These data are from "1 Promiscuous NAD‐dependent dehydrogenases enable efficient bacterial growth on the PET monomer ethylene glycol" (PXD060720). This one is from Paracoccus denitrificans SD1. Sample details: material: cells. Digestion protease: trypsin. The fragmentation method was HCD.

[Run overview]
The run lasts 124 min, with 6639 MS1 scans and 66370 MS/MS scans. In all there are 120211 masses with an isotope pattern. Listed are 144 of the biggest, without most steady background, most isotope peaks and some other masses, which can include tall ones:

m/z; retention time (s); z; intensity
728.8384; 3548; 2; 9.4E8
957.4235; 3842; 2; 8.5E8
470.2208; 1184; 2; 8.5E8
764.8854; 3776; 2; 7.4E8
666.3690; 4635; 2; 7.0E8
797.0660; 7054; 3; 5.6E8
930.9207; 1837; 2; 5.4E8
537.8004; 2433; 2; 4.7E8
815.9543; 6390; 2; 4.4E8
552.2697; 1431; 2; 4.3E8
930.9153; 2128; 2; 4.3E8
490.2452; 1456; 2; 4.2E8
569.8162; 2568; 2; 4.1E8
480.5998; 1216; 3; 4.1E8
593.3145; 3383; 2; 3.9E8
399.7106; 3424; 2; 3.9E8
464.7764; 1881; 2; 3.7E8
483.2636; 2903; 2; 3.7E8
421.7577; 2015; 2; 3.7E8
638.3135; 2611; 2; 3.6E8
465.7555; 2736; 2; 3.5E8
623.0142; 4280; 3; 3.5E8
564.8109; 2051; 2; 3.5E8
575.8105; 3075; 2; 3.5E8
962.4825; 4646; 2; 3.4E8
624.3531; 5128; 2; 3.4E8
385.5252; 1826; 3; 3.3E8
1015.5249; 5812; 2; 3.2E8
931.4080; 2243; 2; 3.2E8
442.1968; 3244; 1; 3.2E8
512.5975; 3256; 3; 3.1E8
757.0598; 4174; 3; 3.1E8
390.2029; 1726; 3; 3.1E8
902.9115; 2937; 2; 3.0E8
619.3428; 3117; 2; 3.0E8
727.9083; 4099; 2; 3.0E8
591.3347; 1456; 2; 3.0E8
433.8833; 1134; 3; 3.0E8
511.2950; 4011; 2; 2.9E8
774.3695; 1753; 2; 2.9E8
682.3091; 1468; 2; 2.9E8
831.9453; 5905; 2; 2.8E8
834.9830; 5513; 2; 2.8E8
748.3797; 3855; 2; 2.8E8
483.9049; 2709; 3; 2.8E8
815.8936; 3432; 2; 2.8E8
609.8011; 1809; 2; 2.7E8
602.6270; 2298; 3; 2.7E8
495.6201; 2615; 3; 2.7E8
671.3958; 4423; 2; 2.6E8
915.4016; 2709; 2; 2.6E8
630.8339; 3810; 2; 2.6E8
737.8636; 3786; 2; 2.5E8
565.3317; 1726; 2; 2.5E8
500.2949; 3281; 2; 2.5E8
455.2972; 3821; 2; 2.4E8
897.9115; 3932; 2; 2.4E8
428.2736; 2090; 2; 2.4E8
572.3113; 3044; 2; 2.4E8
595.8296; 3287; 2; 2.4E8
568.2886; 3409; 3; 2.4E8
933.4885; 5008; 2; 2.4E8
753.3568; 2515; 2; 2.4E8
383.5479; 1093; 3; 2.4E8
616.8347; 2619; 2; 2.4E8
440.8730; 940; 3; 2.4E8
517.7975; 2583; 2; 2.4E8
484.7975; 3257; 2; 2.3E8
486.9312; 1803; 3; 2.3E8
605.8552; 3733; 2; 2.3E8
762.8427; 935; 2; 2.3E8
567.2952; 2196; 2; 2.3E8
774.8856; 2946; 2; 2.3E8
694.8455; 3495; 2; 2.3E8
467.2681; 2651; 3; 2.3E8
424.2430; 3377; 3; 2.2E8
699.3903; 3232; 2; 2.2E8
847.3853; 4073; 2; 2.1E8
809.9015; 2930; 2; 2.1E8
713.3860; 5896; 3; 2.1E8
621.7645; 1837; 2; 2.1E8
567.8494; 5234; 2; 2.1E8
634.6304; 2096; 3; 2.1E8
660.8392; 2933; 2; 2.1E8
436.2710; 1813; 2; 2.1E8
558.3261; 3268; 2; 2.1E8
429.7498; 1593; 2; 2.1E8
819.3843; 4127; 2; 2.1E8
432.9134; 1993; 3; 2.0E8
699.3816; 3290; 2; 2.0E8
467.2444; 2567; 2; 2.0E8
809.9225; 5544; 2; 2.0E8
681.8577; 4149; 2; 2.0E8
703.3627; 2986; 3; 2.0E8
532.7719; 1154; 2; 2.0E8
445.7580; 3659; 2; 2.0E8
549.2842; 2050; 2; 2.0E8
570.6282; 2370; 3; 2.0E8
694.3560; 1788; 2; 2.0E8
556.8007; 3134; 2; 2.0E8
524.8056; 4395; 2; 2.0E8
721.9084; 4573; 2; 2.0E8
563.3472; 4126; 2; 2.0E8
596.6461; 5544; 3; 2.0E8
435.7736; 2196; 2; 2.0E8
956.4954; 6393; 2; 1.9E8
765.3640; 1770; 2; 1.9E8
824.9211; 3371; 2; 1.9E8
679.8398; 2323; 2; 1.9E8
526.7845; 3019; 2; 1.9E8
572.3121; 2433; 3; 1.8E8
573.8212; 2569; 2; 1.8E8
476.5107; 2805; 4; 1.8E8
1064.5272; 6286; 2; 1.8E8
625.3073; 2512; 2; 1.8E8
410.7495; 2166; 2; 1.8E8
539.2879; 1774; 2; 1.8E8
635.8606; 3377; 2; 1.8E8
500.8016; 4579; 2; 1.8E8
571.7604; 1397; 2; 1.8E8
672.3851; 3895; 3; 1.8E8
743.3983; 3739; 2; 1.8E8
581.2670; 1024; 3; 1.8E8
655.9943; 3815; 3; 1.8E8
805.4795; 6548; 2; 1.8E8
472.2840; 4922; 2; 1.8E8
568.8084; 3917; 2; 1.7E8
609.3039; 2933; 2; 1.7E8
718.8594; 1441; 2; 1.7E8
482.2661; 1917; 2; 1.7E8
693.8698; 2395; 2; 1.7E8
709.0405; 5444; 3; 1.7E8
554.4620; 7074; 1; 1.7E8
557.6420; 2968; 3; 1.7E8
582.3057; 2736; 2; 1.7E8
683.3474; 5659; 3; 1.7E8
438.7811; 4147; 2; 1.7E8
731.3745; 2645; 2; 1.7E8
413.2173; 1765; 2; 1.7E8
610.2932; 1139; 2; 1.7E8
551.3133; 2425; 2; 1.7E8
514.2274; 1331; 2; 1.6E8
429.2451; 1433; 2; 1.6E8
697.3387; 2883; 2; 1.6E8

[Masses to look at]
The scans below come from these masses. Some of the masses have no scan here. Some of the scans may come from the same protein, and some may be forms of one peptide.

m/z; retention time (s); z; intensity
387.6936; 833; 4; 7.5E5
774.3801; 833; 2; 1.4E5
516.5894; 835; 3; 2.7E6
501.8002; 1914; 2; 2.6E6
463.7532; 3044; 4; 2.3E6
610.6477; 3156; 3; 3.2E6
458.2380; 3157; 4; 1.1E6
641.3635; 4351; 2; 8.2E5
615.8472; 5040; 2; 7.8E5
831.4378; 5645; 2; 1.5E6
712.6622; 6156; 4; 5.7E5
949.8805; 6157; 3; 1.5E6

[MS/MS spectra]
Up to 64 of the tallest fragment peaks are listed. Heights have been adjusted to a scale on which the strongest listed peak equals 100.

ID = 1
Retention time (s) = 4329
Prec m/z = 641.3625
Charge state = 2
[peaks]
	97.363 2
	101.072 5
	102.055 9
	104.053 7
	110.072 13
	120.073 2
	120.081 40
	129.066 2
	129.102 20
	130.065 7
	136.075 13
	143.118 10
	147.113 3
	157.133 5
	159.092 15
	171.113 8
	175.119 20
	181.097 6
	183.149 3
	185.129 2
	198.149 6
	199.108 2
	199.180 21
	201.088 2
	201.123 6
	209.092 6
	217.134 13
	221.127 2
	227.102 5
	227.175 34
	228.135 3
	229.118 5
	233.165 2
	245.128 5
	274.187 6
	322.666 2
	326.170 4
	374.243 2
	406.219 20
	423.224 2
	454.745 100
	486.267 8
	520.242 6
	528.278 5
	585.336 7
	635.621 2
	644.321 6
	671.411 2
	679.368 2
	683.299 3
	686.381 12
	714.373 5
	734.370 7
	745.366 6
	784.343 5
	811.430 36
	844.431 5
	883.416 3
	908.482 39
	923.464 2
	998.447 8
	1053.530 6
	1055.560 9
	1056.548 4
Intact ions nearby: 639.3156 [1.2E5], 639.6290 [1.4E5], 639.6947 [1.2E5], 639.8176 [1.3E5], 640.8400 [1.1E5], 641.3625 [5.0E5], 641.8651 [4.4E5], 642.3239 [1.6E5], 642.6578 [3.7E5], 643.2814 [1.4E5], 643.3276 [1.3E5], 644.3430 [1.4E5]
Peptide: ILFPPEVPVDR
Certainty: very strong
Protein: Glycosyl transferase, group 1 (Pden_2773, A1B5R3)
Assigned peaks:
m/z 102.055: E immonium
m/z 120.081: F immonium
m/z 175.119: y1+
m/z 199.108: PE-CO internal
m/z 199.180: a2+
m/z 201.123: EV-CO internal
m/z 209.092: PE-H2O internal
m/z 217.134: FP-CO internal
m/z 227.102: PE internal
m/z 227.175: b2+
m/z 229.118: EV internal
m/z 245.128: FP internal
m/z 326.170: PEV internal
m/z 374.243: b3+
m/z 406.219: y7++
m/z 423.224: PPEV internal
m/z 454.745: y8++
m/z 486.267: y4+
m/z 528.278: y9++
m/z 585.336: y5+
m/z 714.373: y6+
m/z 811.430: y7+
m/z 908.482: y8+
m/z 1055.560: y9+

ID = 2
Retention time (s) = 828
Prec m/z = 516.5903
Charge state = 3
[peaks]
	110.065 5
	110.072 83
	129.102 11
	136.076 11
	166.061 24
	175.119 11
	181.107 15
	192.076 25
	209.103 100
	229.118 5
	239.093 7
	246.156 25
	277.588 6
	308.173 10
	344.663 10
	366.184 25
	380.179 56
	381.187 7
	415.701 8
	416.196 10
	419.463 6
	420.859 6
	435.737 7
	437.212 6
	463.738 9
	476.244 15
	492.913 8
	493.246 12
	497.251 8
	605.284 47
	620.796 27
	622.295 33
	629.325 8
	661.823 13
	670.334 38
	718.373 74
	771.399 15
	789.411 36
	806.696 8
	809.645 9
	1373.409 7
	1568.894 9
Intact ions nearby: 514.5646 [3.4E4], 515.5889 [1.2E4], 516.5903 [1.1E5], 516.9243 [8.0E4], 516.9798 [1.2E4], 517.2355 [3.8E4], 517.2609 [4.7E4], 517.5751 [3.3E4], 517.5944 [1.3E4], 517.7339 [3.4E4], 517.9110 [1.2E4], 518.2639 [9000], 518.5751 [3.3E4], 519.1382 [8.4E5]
Peptide: AHVEANHAIETEAR
Certainty: very strong
Protein: Glycosyl transferase, group 1 (Pden_2773, A1B5R3)
Assigned peaks:
m/z 110.072: H immonium
m/z 175.119: y1+
m/z 181.107: a2+
m/z 209.103: b2+
m/z 229.118: VE internal
m/z 246.156: y2+
m/z 308.173: b3+
m/z 380.179: b7++
m/z 415.701: b8++
m/z 437.212: b4+
m/z 463.738: y8++
m/z 476.244: y4+
m/z 492.913: y13+++
m/z 493.246: y13+++ iso1
m/z 605.284: y5+
m/z 620.796: y11++
m/z 622.295: b6+
m/z 661.823: y12-NH3++
m/z 670.334: y12++
m/z 718.373: y6+
m/z 771.399: y7-H2O+
m/z 789.411: y7+

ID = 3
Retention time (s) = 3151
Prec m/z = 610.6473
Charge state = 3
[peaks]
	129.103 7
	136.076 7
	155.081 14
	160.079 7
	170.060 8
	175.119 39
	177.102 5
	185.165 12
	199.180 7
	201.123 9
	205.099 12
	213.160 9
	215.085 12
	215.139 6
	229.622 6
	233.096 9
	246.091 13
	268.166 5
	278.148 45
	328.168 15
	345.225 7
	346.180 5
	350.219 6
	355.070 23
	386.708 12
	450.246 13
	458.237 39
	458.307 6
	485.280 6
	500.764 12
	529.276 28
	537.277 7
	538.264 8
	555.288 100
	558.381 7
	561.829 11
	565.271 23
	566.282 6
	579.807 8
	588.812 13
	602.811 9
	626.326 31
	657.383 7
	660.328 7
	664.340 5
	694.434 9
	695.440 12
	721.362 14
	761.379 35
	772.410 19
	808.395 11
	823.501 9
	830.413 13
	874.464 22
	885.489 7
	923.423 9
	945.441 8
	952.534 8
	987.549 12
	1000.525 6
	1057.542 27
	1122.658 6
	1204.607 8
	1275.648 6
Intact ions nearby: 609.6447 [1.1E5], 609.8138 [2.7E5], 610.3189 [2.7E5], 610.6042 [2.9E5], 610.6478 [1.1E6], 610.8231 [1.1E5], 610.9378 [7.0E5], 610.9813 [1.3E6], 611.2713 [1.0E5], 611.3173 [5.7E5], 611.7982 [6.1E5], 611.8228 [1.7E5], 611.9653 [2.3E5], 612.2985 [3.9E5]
Peptide: VIHHGIDIDGFAPPADR
Certainty: very strong
Protein: Glycosyl transferase, group 1 (Pden_2773, A1B5R3)
Assigned peaks:
m/z 175.119: y1+
m/z 177.102: GF-CO internal
m/z 185.165: a2+
m/z 205.099: GF internal
m/z 213.160: b2+
m/z 229.622: y4++
m/z 278.148: y5++
m/z 350.219: b3+
m/z 386.708: b7++
m/z 458.237: y4+
m/z 500.764: b9++
m/z 529.276: b10++
m/z 537.277: y5-H2O+
m/z 538.264: y5-NH3+
m/z 555.288: y5+
m/z 602.811: b11++
m/z 626.326: y6+
m/z 657.383: b6+
m/z 772.410: b7+
m/z 830.413: y8+
m/z 885.489: b8+
m/z 945.441: y9+
m/z 1000.525: b9+
m/z 1057.542: b10+
m/z 1204.607: b11+
m/z 1275.648: b12+

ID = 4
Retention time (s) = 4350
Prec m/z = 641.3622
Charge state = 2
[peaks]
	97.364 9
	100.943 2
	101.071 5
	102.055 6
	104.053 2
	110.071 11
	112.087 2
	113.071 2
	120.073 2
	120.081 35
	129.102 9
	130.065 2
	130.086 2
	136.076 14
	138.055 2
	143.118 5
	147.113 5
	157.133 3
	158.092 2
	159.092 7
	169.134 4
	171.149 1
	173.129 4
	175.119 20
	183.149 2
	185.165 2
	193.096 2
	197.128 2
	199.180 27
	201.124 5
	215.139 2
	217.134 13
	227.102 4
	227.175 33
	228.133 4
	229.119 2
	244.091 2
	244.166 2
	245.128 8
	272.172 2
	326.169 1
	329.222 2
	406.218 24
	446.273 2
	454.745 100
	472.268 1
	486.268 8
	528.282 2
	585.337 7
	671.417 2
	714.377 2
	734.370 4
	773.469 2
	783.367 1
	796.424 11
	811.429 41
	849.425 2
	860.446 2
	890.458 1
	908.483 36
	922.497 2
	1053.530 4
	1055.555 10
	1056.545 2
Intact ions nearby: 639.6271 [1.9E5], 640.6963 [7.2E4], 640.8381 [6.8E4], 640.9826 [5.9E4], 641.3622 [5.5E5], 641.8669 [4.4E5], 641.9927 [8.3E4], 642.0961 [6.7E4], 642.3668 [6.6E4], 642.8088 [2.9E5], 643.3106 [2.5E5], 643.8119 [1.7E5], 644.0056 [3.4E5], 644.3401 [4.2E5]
The same precursor as scan 1 and at about the same time. Recurring here: scan 1's y5+, y6+, y7+, y7++, y8+, y8++, y9+ and y9++.
Peptide: ILFPPEVPVDR
Certainty: very strong
Protein: Glycosyl transferase, group 1 (Pden_2773, A1B5R3)
Assigned peaks:
m/z 102.055: E immonium
m/z 112.087: R-NH3 immonium
m/z 120.081: F immonium
m/z 158.092: y1-NH3+
m/z 169.134: VP-CO internal
m/z 175.119: y1+
m/z 197.128: VP internal
m/z 199.180: a2+
m/z 201.124: EV-CO internal
m/z 217.134: FP-CO internal
m/z 227.102: PE internal
m/z 227.175: b2+
m/z 229.119: EV internal
m/z 245.128: FP internal
m/z 326.169: PEV internal
m/z 406.218: y7++
m/z 454.745: y8++
m/z 486.268: y4+
m/z 528.282: y9++
m/z 585.337: y5+
m/z 714.377: y6+
m/z 811.429: y7+
m/z 908.483: y8+
m/z 1055.555: y9+

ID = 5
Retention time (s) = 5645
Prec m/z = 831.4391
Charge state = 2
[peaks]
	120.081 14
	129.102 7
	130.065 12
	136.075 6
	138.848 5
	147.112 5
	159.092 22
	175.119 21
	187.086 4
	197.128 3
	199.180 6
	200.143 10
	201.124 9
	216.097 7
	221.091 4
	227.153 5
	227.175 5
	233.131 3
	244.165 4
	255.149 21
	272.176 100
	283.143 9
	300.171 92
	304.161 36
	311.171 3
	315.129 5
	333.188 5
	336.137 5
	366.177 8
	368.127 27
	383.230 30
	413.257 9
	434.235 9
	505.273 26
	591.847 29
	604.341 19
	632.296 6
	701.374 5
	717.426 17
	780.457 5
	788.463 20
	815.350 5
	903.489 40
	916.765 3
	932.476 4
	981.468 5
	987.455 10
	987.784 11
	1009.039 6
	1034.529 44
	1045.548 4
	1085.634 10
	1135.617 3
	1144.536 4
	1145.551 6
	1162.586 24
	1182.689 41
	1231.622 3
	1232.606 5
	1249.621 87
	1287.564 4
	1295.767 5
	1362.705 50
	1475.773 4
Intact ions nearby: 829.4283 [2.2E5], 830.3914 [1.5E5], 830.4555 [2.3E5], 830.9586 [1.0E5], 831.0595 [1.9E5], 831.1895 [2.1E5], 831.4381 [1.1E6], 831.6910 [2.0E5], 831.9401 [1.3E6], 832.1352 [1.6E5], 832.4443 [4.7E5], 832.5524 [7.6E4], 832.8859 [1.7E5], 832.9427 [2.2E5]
Peptide: WLISQMDALVATSAR
Certainty: very strong
Protein: Glycosyl transferase, group 1 (Pden_2773, A1B5R3)
Assigned peaks:
m/z 159.092: W immonium
m/z 175.119: y1+
m/z 199.180: LI-CO internal
m/z 201.124: IS internal
m/z 216.097: SQ internal
m/z 227.175: LI internal
m/z 272.176: a2+
m/z 300.171: b2+
m/z 333.188: y3+
m/z 413.257: b3+
m/z 434.235: y4+
m/z 505.273: y5+
m/z 604.341: y6+
m/z 717.426: y7+
m/z 788.463: y8+
m/z 903.489: y9+
m/z 1034.529: y10+
m/z 1145.551: y11-NH3+
m/z 1162.586: y11+
m/z 1249.621: y12+
m/z 1362.705: y13+

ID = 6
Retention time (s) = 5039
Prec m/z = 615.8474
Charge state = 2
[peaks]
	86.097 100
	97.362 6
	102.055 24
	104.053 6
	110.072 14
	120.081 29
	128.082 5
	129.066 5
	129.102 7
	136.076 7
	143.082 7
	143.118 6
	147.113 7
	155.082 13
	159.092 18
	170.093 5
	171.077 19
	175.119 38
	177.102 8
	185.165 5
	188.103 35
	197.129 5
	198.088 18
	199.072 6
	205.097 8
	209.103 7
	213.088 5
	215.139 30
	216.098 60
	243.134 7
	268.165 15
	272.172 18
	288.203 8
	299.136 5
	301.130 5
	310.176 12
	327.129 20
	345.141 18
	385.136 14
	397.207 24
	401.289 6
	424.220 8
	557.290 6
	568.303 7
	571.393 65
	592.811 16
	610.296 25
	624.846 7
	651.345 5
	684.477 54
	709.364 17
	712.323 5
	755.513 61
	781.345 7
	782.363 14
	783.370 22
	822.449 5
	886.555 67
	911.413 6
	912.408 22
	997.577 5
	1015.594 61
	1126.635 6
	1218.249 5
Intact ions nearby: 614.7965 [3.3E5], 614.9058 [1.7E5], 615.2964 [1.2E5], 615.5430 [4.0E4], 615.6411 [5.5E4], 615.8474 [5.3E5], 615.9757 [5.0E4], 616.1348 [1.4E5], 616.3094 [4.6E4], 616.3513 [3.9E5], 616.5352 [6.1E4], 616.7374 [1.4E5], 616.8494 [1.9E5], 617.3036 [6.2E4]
Peptide: NTEMALGLILR
Certainty: very strong
Protein: Glycosyl transferase, group 1 (Pden_2773, A1B5R3)
Assigned peaks:
m/z 86.097: L/I immonium
m/z 102.055: E immonium
m/z 104.053: M immonium
m/z 175.119: y1+
m/z 188.103: a2+
m/z 198.088: b2-H2O+
m/z 199.072: b2-NH3+
m/z 216.098: b2+
m/z 288.203: y2+
m/z 327.129: b3-H2O+
m/z 345.141: b3+
m/z 401.289: y3+
m/z 571.393: y5+
m/z 684.477: y6+
m/z 755.513: y7+
m/z 886.555: y8+
m/z 997.577: y9-H2O+
m/z 1015.594: y9+
Looks chimeric with: ELPGLEPDGDLVWNYK, charge 3, m/z 615.64; its peaks: y1+ 147.113, b2+ 243.134, y2+ 310.176, b4+ 397.207, y3+ 424.220, y4+ 610.296, y5+ 709.364, y6+ 822.449

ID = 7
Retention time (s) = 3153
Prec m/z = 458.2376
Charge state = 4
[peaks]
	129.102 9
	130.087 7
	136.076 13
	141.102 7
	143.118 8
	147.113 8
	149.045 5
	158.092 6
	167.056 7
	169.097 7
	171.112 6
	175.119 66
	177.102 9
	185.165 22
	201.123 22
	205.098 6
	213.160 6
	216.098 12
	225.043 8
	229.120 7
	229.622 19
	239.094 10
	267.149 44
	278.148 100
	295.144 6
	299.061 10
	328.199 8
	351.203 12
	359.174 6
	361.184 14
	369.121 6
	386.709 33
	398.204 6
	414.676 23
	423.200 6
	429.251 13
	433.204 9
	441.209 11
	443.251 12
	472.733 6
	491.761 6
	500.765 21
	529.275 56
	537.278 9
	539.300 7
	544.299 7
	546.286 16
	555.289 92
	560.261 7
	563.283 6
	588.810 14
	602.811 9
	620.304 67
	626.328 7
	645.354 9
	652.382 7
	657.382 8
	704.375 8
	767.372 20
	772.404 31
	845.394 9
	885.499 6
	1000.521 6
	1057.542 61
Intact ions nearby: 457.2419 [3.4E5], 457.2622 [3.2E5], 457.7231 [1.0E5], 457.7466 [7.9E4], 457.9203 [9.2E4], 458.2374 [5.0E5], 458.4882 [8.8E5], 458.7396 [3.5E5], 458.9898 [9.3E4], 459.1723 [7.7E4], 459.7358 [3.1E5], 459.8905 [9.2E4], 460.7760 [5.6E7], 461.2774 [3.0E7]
Same neutral mass as scan 3, in a different charge state and at about the same time. The peaks in common include scan 3's b10+, b10++, b11++, y1+, y4++, y5+, y5++ and y6+.
Peptide: VIHHGIDIDGFAPPADR
Certainty: very strong
Protein: Glycosyl transferase, group 1 (Pden_2773, A1B5R3)
Assigned peaks:
m/z 141.102: AP-CO internal
m/z 143.118: GI-CO internal
m/z 158.092: y1-NH3+
m/z 169.097: AP internal
m/z 171.112: GI internal
m/z 175.119: y1+
m/z 177.102: GF-CO internal
m/z 185.165: a2+
m/z 201.123: ID-CO internal
m/z 205.098: GF internal
m/z 213.160: b2+
m/z 229.120: ID internal
m/z 229.622: y4++
m/z 278.148: y5++
m/z 361.184: y3+
m/z 386.709: b7++
m/z 423.200: HGID internal
m/z 441.209: y4-NH3+
m/z 443.251: b8++
m/z 491.761: b9-H2O++
m/z 500.765: b9++
m/z 529.275: b10++
m/z 537.278: y5-H2O+
m/z 544.299: b5+
m/z 555.289: y5+
m/z 602.811: b11++
m/z 626.328: y6+
m/z 657.382: b6+
m/z 772.404: b7+
m/z 885.499: b8+
m/z 1000.521: b9+
m/z 1057.542: b10+
Looks chimeric with: FFGPDGFK, charge 2, m/z 457.72; its peaks: y1+ 147.113, b2+ 295.144, y3+ 351.203, y5+ 563.283, y6+ 620.304, y7+ 767.372

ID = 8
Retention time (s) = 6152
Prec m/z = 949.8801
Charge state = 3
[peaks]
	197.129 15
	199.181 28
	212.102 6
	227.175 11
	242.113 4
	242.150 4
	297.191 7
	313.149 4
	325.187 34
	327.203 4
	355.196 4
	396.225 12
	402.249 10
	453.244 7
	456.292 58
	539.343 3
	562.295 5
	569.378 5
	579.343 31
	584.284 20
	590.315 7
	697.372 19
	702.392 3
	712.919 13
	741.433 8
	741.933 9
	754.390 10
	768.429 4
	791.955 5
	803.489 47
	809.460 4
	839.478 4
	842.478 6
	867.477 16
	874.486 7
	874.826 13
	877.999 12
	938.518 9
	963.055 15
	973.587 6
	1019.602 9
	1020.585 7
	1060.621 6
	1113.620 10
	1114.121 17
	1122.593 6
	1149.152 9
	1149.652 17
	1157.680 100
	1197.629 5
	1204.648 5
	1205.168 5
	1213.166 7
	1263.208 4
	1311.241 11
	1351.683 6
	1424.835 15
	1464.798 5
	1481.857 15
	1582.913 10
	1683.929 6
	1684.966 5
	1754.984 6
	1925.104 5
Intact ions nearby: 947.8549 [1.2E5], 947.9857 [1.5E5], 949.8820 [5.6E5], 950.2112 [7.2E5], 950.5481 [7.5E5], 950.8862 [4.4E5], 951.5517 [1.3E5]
Peptide: LIPVQAGMIGIATTGPGLPSGLPHIPLAR
Certainty: very strong
Protein: Glycosyl transferase, group 1 (Pden_2773, A1B5R3)
Assigned peaks:
m/z 197.129: PV internal
m/z 199.181: a2+
m/z 212.102: GPG internal
m/z 227.175: b2+
m/z 242.113: PSG internal
m/z 242.150: GIA internal
m/z 313.149: TGPG internal
m/z 325.187: PVQ internal
m/z 355.196: GLPS internal
m/z 396.225: PVQA internal
m/z 402.249: y7++
m/z 453.244: PVQAG internal
m/z 456.292: y4+
m/z 569.378: y5+
m/z 579.343: y11++
m/z 584.284: PVQAGM internal
m/z 712.919: y14++
m/z 741.433: y15++
m/z 741.933: y15++ iso1
m/z 791.955: y16++
m/z 803.489: y7+
m/z 842.478: y17++
m/z 874.486: y27+++
m/z 874.826: y27+++ iso1
m/z 877.999: y18++
m/z 963.055: y20++
m/z 973.587: y9+
m/z 1019.602: y21++
m/z 1060.621: y10+
m/z 1113.620: y23++
m/z 1114.121: y23++ iso1
m/z 1149.152: y24++
m/z 1149.652: y24++ iso1
m/z 1157.680: y11+
m/z 1204.648: y25-NH3++
m/z 1213.166: y25++
m/z 1311.241: y27++
m/z 1424.835: y14+
m/z 1481.857: y15+
m/z 1582.913: y16+
m/z 1683.929: y17+
m/z 1754.984: y18+
m/z 1925.104: y20+

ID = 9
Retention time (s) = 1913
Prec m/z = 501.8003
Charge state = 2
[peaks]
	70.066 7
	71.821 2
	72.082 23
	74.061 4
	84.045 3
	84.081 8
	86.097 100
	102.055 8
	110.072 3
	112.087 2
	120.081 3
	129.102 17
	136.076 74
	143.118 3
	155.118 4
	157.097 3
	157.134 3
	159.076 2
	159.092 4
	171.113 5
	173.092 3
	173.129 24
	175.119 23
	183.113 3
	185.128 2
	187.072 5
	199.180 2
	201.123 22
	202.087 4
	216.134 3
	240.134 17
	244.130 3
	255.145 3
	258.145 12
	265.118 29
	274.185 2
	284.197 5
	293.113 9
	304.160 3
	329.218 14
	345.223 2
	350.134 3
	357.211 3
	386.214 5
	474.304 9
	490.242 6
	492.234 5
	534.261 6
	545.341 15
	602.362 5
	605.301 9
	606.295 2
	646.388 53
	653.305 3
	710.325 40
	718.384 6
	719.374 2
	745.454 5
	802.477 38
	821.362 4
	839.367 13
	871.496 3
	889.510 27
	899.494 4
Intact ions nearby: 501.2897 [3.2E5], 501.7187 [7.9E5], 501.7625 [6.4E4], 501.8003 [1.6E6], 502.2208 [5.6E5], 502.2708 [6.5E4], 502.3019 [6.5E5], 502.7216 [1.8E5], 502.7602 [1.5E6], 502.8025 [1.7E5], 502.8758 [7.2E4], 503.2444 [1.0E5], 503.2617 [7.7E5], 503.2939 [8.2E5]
Peptide: LSGVTATVVR
Certainty: very strong
Protein: Glycosyl transferase, group 1 (Pden_2773, A1B5R3)
Assigned peaks:
m/z 72.082: V immonium
m/z 74.061: T immonium
m/z 86.097: L/I immonium
m/z 112.087: R-NH3 immonium
m/z 129.102: GV-CO internal
m/z 157.097: GV internal
m/z 173.092: TA internal
m/z 173.129: a2+
m/z 175.119: y1+
m/z 183.113: b2-H2O+
m/z 201.123: b2+
m/z 240.134: b3-H2O+
m/z 244.130: SGV internal
m/z 258.145: b3+
m/z 274.185: y2+
m/z 329.218: a4+
m/z 357.211: b4+
m/z 474.304: y4+
m/z 545.341: y5+
m/z 646.388: y6+
m/z 745.454: y7+
m/z 802.477: y8+
m/z 871.496: y9-H2O+
m/z 889.510: y9+
Looks chimeric with: YEGYWER, charge 2, m/z 501.72; its peaks: b2+ 293.113, y2+ 304.160, b3+ 350.134, y3+ 490.242, y4+ 653.305, y5+ 710.325, y6+ 839.367

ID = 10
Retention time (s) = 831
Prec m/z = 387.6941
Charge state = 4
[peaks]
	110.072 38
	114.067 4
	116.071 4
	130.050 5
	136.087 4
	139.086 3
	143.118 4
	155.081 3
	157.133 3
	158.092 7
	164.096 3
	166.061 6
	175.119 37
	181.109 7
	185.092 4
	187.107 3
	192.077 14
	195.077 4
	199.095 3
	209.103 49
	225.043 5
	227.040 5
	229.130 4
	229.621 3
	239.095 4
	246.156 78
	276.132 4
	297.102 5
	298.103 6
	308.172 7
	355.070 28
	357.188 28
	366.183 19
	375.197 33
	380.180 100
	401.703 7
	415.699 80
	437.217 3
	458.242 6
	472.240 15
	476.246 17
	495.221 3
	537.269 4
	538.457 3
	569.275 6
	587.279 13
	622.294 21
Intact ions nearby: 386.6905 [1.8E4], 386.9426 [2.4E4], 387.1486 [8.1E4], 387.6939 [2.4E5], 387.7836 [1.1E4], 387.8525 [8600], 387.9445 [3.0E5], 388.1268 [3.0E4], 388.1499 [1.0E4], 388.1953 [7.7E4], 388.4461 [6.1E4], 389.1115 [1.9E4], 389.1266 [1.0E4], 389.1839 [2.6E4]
The same neutral mass as scan 2, in a different charge state and at about the same time. Shared peaks include that scan's b3+, b4+, b6+, b7++, b8++, y1+, y2+ and y4+.
Peptide: AHVEANHAIETEAR
Certainty: very strong
Protein: Glycosyl transferase, group 1 (Pden_2773, A1B5R3)
Assigned peaks:
m/z 110.072: H immonium
m/z 158.092: y1-NH3+
m/z 175.119: y1+
m/z 181.109: a2+
m/z 209.103: b2+
m/z 229.130: y2-NH3+
m/z 229.621: y4-H2O++
m/z 246.156: y2+
m/z 308.172: b3+
m/z 357.188: y3-H2O+
m/z 375.197: y3+
m/z 380.180: b7++
m/z 415.699: b8++
m/z 437.217: b4+
m/z 472.240: b9++
m/z 476.246: y4+
m/z 622.294: b6+

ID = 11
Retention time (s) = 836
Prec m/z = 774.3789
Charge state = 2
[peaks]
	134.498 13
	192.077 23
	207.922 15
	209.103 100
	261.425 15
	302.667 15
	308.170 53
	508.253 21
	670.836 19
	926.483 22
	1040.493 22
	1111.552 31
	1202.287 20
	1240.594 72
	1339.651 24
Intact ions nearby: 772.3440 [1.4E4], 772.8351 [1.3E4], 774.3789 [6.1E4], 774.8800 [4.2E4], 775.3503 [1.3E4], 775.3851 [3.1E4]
Peptide: AHVEANHAIETEAR
Certainty: strong
Protein: Glycosyl transferase, group 1 (Pden_2773, A1B5R3)
Assigned peaks:
m/z 209.103: b2+
m/z 308.170: b3+
m/z 508.253: b5+
m/z 926.483: y8+
m/z 1040.493: y9+
m/z 1111.552: y10+
m/z 1240.594: y11+
m/z 1339.651: y12+

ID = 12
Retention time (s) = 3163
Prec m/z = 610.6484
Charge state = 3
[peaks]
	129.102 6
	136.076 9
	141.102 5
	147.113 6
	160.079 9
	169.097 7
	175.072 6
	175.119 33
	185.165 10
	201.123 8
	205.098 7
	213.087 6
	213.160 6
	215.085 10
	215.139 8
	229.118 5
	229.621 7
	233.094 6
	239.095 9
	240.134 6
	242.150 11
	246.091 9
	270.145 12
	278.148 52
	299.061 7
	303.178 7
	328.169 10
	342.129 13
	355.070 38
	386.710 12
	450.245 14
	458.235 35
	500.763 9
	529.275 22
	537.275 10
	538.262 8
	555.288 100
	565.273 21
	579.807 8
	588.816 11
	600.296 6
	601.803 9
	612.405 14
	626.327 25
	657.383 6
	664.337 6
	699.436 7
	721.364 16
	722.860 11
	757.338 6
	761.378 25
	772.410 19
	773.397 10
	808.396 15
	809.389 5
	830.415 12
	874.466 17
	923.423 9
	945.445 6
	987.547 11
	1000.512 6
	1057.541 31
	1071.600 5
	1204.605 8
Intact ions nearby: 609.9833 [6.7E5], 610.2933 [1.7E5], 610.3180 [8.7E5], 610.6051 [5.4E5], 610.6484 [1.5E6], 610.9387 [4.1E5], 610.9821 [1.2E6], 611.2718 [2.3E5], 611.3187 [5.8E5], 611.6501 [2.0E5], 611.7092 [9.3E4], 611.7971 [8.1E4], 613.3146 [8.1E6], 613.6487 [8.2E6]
Same neutral mass as scan 7, in a different charge state and at about the same time. The peaks in common include that scan's b9++, b10+, b10++, y1+, y4++, y5+, y5++ and y6+.
Peptide: VIHHGIDIDGFAPPADR
Certainty: very strong
Protein: Glycosyl transferase, group 1 (Pden_2773, A1B5R3)
Assigned peaks:
m/z 141.102: AP-CO internal
m/z 169.097: AP internal
m/z 175.119: y1+
m/z 185.165: a2+
m/z 201.123: ID-CO internal
m/z 205.098: GF internal
m/z 213.160: b2+
m/z 229.118: ID internal
m/z 229.621: y4++
m/z 278.148: y5++
m/z 386.710: b7++
m/z 458.235: y4+
m/z 500.763: b9++
m/z 529.275: b10++
m/z 537.275: y5-H2O+
m/z 538.262: y5-NH3+
m/z 555.288: y5+
m/z 626.327: y6+
m/z 657.383: b6+
m/z 772.410: b7+
m/z 773.397: y7+
m/z 809.389: y15++
m/z 830.415: y8+
m/z 945.445: y9+
m/z 1000.512: b9+
m/z 1057.541: b10+
m/z 1204.605: b11+

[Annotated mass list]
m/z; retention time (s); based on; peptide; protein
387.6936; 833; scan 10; AHVEANHAIETEAR; Glycosyl transferase, group 1 (A1B5R3)
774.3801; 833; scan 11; AHVEANHAIETEAR; Glycosyl transferase, group 1 (A1B5R3)
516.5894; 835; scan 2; AHVEANHAIETEAR; Glycosyl transferase, group 1 (A1B5R3)
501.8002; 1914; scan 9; LSGVTATVVR; Glycosyl transferase, group 1 (A1B5R3)
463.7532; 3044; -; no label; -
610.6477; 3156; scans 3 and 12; VIHHGIDIDGFAPPADR; Glycosyl transferase, group 1 (A1B5R3)
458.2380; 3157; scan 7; VIHHGIDIDGFAPPADR; Glycosyl transferase, group 1 (A1B5R3)
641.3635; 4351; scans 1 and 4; ILFPPEVPVDR; Glycosyl transferase, group 1 (A1B5R3)
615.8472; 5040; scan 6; NTEMALGLILR; Glycosyl transferase, group 1 (A1B5R3)
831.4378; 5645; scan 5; WLISQMDALVATSAR; Glycosyl transferase, group 1 (A1B5R3)
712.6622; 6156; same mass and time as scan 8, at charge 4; LIPVQAGMIGIATTGPGLPSGLPHIPLAR; Glycosyl transferase, group 1 (A1B5R3)
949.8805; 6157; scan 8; LIPVQAGMIGIATTGPGLPSGLPHIPLAR; Glycosyl transferase, group 1 (A1B5R3)

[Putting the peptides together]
- Scans 1, 2, 3, 4, 5, 6, 7, 8, 9, 10, 11 and 12: 7 peptides of Glycosyl transferase, group 1 (Pden_2773, A1B5R3). These scans cover residues 20-58, 75-85, 110-124, 135-151, 228-238 and 324-337 of its 348 residues.